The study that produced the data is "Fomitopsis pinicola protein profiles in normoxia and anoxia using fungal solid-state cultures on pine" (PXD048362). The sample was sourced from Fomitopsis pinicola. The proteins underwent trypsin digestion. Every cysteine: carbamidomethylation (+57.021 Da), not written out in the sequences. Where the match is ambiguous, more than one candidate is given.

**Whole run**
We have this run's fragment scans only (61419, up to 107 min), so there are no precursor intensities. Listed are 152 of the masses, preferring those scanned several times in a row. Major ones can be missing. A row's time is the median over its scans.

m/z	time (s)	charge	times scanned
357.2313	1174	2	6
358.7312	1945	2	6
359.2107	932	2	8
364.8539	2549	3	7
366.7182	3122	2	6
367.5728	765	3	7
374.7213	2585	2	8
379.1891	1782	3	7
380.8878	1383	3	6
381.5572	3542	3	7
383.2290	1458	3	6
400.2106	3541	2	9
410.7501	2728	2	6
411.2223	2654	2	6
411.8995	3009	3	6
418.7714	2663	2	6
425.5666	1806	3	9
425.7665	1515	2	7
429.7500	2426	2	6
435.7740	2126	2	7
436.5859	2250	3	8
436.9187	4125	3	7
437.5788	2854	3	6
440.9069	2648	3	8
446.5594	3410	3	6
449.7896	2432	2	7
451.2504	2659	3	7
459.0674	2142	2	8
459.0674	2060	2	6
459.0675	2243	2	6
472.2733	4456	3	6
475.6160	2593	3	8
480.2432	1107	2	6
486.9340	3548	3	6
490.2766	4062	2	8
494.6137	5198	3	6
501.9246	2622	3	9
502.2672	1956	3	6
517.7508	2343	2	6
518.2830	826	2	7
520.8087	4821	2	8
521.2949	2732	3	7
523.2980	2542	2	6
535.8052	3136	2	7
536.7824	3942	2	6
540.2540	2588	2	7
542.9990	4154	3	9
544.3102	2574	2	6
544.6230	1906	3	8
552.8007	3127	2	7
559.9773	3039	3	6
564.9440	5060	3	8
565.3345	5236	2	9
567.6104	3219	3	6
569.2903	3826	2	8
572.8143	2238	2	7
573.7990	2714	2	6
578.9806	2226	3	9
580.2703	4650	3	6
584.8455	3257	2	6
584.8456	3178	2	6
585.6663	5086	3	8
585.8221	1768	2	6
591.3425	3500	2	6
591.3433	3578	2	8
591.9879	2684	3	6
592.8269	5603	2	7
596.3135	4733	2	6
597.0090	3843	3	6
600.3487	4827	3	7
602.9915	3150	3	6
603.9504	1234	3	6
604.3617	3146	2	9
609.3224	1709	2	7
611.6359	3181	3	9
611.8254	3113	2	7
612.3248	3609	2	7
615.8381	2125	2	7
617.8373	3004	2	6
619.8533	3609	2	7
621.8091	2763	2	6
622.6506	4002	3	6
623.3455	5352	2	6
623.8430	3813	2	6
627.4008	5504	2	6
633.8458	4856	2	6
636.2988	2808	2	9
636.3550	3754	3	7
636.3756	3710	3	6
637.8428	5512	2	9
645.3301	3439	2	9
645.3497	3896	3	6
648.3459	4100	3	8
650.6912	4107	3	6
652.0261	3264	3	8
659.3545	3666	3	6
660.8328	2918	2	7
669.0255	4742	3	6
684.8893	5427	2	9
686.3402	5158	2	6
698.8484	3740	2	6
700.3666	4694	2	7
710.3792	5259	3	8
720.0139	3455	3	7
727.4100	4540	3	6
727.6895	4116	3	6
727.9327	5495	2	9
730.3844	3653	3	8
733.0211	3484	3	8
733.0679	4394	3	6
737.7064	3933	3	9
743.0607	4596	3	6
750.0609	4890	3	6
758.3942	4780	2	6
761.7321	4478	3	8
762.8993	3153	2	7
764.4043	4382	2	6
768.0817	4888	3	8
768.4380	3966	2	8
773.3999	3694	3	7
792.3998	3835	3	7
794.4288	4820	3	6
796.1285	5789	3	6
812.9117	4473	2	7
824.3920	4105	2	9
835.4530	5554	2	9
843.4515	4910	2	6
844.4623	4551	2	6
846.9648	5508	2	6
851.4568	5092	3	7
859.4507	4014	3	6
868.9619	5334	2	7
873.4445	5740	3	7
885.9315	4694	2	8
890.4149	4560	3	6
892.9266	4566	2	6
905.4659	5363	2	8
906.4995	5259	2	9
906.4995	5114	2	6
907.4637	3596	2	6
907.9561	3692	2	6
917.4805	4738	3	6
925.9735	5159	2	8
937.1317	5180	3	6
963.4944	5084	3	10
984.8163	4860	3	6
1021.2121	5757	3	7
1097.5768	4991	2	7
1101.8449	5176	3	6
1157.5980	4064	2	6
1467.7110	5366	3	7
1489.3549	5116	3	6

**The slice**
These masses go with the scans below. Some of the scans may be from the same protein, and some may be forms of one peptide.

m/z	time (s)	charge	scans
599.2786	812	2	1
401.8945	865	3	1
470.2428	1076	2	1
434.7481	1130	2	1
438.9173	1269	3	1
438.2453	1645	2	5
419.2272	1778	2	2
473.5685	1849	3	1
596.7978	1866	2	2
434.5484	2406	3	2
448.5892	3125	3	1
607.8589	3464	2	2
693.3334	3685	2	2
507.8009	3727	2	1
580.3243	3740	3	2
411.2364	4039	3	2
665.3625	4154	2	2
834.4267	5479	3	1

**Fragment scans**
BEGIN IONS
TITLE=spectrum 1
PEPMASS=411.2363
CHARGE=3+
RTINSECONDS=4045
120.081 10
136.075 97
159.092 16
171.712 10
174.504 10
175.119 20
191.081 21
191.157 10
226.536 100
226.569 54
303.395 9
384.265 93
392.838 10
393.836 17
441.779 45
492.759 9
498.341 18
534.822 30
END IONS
Peak identities: 136.08 imm. Y, 159.09 imm. W, 175.12 y1, 384.27 y6^2+, 441.78 y7^2+, 498.34 y4, 534.82 y8^2+
Interpretation: YWDLRPILR, very high

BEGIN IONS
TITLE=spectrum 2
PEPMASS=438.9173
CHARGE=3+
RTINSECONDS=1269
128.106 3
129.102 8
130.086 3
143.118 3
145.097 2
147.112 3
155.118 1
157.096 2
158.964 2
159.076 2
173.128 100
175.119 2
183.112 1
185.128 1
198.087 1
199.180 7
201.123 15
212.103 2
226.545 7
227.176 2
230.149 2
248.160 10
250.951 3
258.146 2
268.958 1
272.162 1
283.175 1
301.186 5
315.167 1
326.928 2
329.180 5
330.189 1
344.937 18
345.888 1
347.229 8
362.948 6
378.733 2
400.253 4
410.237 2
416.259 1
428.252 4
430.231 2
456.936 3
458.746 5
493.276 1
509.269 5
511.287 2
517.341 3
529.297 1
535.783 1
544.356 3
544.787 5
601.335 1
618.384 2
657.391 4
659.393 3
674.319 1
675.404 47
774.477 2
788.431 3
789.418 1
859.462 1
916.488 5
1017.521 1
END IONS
Peak identities: 175.12 y1, 199.18 a2, 227.18 b2, 416.26 y3, 430.23 y7^2+, 458.75 y8^2+, 509.27 y9^2+, 535.78 y10-H2O^2+, 544.36 y4, 544.79 y10^2+, 601.34 y11^2+, 659.39 y5, 788.43 y6, 859.46 y7, 916.49 y8, 1017.52 y9
Interpretation: LLATGAEDKQIR, high

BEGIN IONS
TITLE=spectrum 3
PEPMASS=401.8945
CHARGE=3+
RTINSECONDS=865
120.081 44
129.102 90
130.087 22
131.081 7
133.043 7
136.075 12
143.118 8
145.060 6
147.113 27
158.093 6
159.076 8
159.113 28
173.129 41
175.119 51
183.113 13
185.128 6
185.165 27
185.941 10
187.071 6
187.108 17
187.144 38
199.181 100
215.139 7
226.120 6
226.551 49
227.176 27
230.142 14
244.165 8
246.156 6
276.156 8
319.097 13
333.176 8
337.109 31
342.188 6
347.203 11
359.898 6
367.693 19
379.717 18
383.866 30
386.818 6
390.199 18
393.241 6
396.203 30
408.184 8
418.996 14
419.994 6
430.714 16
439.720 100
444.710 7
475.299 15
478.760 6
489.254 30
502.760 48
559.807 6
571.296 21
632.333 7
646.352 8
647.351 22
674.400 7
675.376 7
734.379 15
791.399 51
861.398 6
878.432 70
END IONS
Peak identities: 145.06 internal SG, 158.09 y1-NH3, 159.11 internal VS-CO, 175.12 y1, 187.11 internal VS, 199.18 a2, 227.18 b2, 246.16 y2, 347.20 y3, 367.69 y7^2+, 396.20 y8^2+, 430.71 y9-H2O^2+, 439.72 y9^2+, 475.30 y4, 489.25 y10^2+, 647.35 y6, 734.38 y7, 791.40 y8, 861.40 y9-NH3, 878.43 y9
Interpretation: LIVSGSGDKTAR, very high

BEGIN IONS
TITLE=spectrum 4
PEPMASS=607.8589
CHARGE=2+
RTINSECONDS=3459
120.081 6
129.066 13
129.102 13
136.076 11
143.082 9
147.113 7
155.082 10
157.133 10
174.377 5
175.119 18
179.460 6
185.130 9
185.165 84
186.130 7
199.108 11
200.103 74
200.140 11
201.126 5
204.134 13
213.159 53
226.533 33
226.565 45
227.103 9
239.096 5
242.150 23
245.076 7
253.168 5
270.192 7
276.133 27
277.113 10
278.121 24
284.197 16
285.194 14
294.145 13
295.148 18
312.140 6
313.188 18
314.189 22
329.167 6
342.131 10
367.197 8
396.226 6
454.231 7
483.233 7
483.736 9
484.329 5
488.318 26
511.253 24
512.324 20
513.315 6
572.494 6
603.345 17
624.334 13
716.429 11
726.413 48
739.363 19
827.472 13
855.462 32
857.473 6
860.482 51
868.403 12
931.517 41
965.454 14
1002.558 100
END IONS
Peak identities: 175.12 y1, 185.17 a2, 200.10 internal AAG, 213.16 b2, 242.15 internal VAA, 284.20 b3, 488.32 y4, 603.35 y5, 716.43 y6, 860.48 y8, 931.52 y9, 1002.56 y10
Interpretation: LVAAGSLDTIVR, very high
Likely interfering peptide: LRLEVDEPEDLGSYGK, 3+, precursor 607.31. Ions: 147.11 y1, 204.13 y2, 270.19 b2, 367.20 y3, 454.23 y4, 511.25 y5, 624.33 y6, 726.41 b6, 739.36 y7, 868.40 y8, 965.45 y9

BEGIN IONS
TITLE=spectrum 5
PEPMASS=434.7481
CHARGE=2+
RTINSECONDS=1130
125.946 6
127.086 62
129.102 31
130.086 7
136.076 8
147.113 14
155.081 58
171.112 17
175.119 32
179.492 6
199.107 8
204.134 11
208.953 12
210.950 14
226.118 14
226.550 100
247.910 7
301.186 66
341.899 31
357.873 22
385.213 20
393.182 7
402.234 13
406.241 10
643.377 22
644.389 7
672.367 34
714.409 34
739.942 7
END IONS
Peak identities: 127.09 a2, 129.10 y1-H2O, 130.09 y1-NH3, 147.11 y1, 155.08 b2, 171.11 internal TP-CO, 199.11 internal TP, 204.13 y2, 226.12 b3, 301.19 y3, 385.21 y4-NH3, 402.23 y4, 406.24 y9^2+, 643.38 y7, 714.41 y8
Interpretation: GPAGALTPGK, very high

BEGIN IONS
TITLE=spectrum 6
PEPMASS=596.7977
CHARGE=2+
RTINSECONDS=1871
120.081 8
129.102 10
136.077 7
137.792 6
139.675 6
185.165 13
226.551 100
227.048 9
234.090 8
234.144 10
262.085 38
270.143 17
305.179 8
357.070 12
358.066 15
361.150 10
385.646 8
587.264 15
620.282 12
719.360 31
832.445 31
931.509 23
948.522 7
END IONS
Peak identities: 129.10 y1-H2O, 234.09 a2, 234.14 y2, 262.09 b2, 305.18 y3, 361.15 b3, 620.28 y6, 719.36 y7, 832.45 y8, 931.51 y9
Interpretation: TCVLVDEAASK, very high

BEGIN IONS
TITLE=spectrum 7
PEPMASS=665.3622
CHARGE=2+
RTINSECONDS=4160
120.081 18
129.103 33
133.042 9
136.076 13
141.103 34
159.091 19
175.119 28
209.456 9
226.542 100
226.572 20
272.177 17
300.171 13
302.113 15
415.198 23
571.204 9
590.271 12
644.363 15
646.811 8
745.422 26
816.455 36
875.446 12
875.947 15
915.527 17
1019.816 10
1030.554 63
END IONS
Peak identities: 159.09 imm. W, 175.12 y1, 272.18 a2, 300.17 b2, 302.11 internal WD, 415.20 b3, 745.42 y7, 816.46 y8, 915.53 y9, 1030.55 y10
Interpretation: IWDVATGALVER, very high

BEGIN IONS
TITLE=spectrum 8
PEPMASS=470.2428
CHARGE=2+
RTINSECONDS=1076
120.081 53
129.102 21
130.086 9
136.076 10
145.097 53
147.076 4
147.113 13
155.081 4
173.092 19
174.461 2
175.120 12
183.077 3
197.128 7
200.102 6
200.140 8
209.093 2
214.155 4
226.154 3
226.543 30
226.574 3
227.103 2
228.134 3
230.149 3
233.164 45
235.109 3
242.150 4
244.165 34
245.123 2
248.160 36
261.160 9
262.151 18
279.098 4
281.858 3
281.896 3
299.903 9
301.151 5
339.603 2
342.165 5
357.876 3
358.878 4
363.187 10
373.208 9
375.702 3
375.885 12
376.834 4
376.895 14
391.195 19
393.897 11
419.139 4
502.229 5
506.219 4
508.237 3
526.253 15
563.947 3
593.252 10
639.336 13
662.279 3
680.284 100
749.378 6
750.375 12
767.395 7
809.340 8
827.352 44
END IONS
Peak identities: 129.10 y1-H2O, 130.09 y1-NH3, 136.08 imm. Y, 145.10 a2, 147.11 y1, 155.08 b2-H2O, 173.09 b2, 230.15 y2-H2O, 248.16 y2, 301.15 b3, 363.19 y3, 508.24 y4-H2O, 526.25 y4, 639.34 y5, 749.38 y6-H2O, 750.38 y6-NH3, 767.40 y6
Interpretation: TAQIYDTK, very high
Likely interfering peptide: IFSSDESR, 2+, precursor 470.72. Ions: 175.12 y1, 261.16 b2, 262.15 y2, 391.20 y3, 506.22 y4, 593.25 y5, 680.28 y6, 827.35 y7

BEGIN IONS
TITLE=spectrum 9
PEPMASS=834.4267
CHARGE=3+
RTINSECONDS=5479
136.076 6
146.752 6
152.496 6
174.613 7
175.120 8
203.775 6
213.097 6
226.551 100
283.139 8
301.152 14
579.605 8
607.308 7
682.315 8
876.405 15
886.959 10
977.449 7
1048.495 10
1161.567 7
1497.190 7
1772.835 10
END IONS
Peak identities: 175.12 y1, 283.14 b3-H2O, 301.15 b3, 876.41 y8, 886.96 y18^2+, 977.45 y9, 1048.50 y10, 1161.57 y11
Interpretation: NSVISIDLSPAGSVLATGSGDWQAR, high

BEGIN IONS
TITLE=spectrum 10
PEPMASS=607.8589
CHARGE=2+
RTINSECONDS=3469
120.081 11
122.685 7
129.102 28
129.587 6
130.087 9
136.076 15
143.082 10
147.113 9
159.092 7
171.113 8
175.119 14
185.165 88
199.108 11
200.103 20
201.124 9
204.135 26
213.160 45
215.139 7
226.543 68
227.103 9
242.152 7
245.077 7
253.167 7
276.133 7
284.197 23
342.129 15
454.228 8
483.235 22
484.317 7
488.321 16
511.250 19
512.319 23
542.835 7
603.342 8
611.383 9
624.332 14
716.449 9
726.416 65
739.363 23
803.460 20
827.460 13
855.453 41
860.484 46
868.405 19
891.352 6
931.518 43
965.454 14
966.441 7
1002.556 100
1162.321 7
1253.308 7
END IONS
The same precursor as scan 4 and at about the same time. Recurring here: scan 4's b2, b3, y1, y4, y5, y8, y9 and y10.
Peak identities: 175.12 y1, 185.17 a2, 200.10 internal AAG, 213.16 b2, 242.15 internal VAA, 284.20 b3, 488.32 y4, 603.34 y5, 803.46 y7, 860.48 y8, 931.52 y9, 1002.56 y10
Interpretation: LVAAGSLDTIVR, very high
Likely interfering peptide: LRLEVDEPEDLGSYGK, 3+, precursor 607.31. Ions: 147.11 y1, 204.14 y2, 454.23 y4, 511.25 y5, 512.32 b4, 611.38 b5, 624.33 y6, 726.42 b6, 739.36 y7, 855.45 b7, 868.41 y8, 965.45 y9

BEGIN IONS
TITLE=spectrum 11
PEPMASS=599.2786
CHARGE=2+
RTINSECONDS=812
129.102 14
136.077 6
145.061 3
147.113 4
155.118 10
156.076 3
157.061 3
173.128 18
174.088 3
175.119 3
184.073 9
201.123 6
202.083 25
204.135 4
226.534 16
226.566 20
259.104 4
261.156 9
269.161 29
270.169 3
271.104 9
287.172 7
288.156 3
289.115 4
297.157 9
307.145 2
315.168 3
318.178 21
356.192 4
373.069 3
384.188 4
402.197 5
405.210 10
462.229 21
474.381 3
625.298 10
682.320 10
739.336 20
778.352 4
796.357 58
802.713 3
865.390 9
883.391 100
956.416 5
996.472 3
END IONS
Peak identities: 129.10 y1-H2O, 136.08 imm. Y, 145.06 internal GS, 147.11 y1, 173.13 internal SI-CO, 174.09 a3, 184.07 b3-H2O, 201.12 internal SI, 202.08 b3, 204.14 y2, 259.10 internal SGGG, 261.16 y3, 287.17 a4, 288.16 internal SIS, 297.16 b4-H2O, 315.17 b4, 318.18 y4, 384.19 b5-H2O, 402.20 b5, 405.21 y5, 462.23 y6, 625.30 y7, 682.32 y8, 739.34 y9, 778.35 y10-H2O, 796.36 y10, 865.39 y11-H2O, 883.39 y11, 996.47 y12
Interpretation: GGSISGGGYGSGGGK, very high

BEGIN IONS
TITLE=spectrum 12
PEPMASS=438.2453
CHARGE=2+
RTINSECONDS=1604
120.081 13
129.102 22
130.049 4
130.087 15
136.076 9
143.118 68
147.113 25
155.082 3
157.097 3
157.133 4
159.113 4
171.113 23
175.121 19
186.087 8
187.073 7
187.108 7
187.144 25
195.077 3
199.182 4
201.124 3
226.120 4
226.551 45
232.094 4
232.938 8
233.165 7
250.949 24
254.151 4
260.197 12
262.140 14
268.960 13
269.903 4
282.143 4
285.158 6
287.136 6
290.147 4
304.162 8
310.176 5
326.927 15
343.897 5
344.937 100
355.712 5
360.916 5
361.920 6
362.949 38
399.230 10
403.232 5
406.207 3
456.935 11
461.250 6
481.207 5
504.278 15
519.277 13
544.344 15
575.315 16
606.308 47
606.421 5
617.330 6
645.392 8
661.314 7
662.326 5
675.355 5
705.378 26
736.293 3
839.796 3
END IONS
Peak identities: 129.10 y1-H2O, 130.09 y1-NH3, 143.12 a2, 147.11 y1, 171.11 b2, 232.09 internal SGS, 262.14 y2, 519.28 y5, 606.31 y6, 705.38 y7
Interpretation: GLVSGSLDK, very high

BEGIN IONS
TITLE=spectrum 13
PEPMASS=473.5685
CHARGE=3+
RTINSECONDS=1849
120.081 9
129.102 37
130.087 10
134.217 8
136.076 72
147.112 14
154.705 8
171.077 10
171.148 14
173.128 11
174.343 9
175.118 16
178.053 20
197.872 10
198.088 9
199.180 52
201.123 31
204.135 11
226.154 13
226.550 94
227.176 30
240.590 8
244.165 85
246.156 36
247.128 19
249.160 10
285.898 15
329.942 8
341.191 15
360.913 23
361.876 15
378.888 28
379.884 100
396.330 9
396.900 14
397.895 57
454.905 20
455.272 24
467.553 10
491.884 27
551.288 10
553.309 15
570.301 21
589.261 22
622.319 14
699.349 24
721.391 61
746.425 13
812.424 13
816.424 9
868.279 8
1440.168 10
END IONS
Peak identities: 129.10 y1-H2O, 130.09 y1-NH3, 136.08 imm. Y, 147.11 y1, 198.09 b2-H2O, 204.14 y2, 341.19 y3, 570.30 y5, 589.26 b5-H2O, 699.35 y6, 812.42 y7
Interpretation: QSLYDLETQHGK, very high

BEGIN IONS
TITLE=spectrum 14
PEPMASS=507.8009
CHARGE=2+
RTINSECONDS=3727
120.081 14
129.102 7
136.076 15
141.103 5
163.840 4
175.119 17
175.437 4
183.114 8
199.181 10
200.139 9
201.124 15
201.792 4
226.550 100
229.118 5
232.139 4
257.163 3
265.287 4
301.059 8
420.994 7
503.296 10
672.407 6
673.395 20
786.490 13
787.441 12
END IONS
Peak identities: 175.12 y1, 201.12 a2, 229.12 b2, 232.14 y2, 503.30 y5, 673.40 y7, 786.49 y8
Interpretation: EVLGLASLGR, very high

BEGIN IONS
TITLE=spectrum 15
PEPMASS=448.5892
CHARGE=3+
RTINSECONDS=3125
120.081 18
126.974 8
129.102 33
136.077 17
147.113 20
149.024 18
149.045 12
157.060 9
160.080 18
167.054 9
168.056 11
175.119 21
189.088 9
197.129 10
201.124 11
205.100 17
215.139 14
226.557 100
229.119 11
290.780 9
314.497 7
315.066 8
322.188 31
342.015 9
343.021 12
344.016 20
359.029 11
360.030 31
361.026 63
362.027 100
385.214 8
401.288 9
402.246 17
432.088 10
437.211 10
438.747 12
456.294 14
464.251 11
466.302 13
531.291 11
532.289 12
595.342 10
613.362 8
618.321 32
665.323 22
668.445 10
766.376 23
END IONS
Peak identities: 175.12 y1, 215.14 a2, 402.25 y3, 466.30 b4-H2O, 531.29 y4, 595.34 b5-H2O, 613.36 b5, 618.32 y5
Interpretation: EIKIEISELNR, high

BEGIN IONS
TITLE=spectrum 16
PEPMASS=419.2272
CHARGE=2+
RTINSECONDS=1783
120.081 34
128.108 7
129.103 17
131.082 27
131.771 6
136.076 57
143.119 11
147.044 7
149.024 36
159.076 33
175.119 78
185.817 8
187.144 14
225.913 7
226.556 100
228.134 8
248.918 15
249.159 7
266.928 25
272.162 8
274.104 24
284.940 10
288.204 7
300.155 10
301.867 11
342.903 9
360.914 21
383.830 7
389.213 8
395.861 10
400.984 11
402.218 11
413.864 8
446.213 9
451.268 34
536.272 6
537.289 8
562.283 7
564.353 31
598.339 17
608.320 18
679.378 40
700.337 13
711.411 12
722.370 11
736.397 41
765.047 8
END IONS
Peak identities: 131.08 a2, 136.08 imm. Y, 159.08 b2, 175.12 y1, 274.10 b3, 288.20 y2, 451.27 y3, 564.35 y4, 679.38 y5, 736.40 y6
Interpretation: TGDLYIR, very high

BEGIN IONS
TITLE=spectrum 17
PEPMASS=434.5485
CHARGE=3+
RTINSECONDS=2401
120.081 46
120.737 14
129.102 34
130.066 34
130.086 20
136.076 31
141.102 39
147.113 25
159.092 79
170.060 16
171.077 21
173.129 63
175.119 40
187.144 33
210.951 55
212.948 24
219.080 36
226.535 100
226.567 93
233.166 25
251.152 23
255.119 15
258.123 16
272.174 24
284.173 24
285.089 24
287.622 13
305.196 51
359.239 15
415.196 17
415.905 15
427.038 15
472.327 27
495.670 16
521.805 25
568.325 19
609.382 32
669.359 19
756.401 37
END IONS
Peak identities: 129.10 y1-H2O, 130.09 y1-NH3, 147.11 y1, 159.09 imm. W, 272.17 a2, 284.17 y2, 415.20 b3, 568.33 y5, 669.36 y6, 756.40 y7
Interpretation: IWDMSTGNLHK, very high

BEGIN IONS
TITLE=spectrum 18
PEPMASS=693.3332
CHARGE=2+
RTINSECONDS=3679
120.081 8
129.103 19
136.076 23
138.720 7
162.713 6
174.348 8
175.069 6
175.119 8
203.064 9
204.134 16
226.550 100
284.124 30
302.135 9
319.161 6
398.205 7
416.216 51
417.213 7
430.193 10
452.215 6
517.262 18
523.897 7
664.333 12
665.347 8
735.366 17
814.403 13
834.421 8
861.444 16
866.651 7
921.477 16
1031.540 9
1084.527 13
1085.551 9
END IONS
Peak identities: 120.08 imm. F, 129.10 y1-H2O, 136.08 imm. Y, 175.07 a2, 203.06 b2, 204.13 y2, 284.12 b3-H2O, 302.14 b3, 319.16 y3, 398.21 y4-H2O, 416.22 y4, 417.21 internal AFTP, 517.26 y5, 664.33 y6, 735.37 y7, 834.42 y8, 921.48 y9, 1084.53 y10
Interpretation: DSVYSVAFTPDGK, very high

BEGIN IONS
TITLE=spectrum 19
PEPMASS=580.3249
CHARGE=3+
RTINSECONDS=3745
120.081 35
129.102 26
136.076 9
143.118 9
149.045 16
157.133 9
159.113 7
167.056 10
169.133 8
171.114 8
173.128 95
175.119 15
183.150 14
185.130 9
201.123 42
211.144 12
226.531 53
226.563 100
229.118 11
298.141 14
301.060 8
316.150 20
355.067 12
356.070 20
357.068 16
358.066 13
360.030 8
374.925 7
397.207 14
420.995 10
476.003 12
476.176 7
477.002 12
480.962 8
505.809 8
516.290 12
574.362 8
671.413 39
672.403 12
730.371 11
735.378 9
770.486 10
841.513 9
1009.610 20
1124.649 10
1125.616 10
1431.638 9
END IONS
Peak identities: 129.10 y1-H2O, 173.13 a2, 201.12 b2, 298.14 b3-H2O, 316.15 b3, 574.36 y5, 671.41 y6, 730.37 b7, 770.49 y7, 841.51 y8, 1009.61 y10, 1124.65 y11
Interpretation: SIDLSVDPAAVPADLKK, very high

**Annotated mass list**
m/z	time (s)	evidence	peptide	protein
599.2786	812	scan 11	GGSISGGGYGSGGGK	KRT2 of Homo sapiens (or a close relative), a contaminant
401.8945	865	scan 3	LIVSGSGDKTAR	Transcriptional repressor Tup1 N-terminal domain-containing protein (S8DKS9)
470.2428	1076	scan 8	TAQIYDTK	Transcriptional repressor Tup1 N-terminal domain-containing protein (S8DKS9)
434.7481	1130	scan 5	GPAGALTPGK	Transcriptional repressor Tup1 N-terminal domain-containing protein (S8DKS9)
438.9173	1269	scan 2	LLATGAEDKQIR	Transcriptional repressor Tup1 N-terminal domain-containing protein (S8DKS9)
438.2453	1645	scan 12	GLVSGSLDK	Transcriptional repressor Tup1 N-terminal domain-containing protein (S8DKS9)
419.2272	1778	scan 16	TGDLYIR	Transcriptional repressor Tup1 N-terminal domain-containing protein (S8DKS9)
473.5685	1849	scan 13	QSLYDLETQHGK	Transcriptional repressor Tup1 N-terminal domain-containing protein (S8DKS9)
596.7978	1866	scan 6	TCVLVDEAASK	Transcriptional repressor Tup1 N-terminal domain-containing protein (S8DKS9)
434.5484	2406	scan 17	IWDMSTGNLHK	Transcriptional repressor Tup1 N-terminal domain-containing protein (S8DKS9)
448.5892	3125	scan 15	EIKIEISELNR	KRT2 of Homo sapiens (or a close relative), a contaminant
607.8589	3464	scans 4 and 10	LVAAGSLDTIVR	Transcriptional repressor Tup1 N-terminal domain-containing protein (S8DKS9)
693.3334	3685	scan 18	DSVYSVAFTPDGK	Transcriptional repressor Tup1 N-terminal domain-containing protein (S8DKS9)
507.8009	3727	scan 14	EVLGLASLGR	Transcriptional repressor Tup1 N-terminal domain-containing protein (S8DKS9)
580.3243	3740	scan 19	SIDLSVDPAAVPADLKK	a variant or close relative of Transcriptional repressor Tup1 N-terminal domain-containing protein (S8DKS9)
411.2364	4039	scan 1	YWDLRPILR	Transcriptional repressor Tup1 N-terminal domain-containing protein (S8DKS9)
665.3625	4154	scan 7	IWDVATGALVER	Transcriptional repressor Tup1 N-terminal domain-containing protein (S8DKS9)
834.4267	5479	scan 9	NSVISIDLSPAGSVLATGSGDWQAR	Transcriptional repressor Tup1 N-terminal domain-containing protein (S8DKS9)

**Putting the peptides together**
- Scans 1, 2, 3, 4, 5, 6, 7, 8, 9, 10, 12, 13, 14, 16, 17, 18 and 19: 16 peptides of Transcriptional repressor Tup1 N-terminal domain-containing protein (FOMPIDRAFT_1154080, S8DKS9, Fomitopsis schrenkii) or of its close relatives.
- Scans 11 and 15: 2 peptides of Keratin, type II cytoskeletal 2 epidermal (KRT2, P35908, Homo sapiens), a common contaminant. These scans cover residues 391-401 and 581-595 of its 639 residues.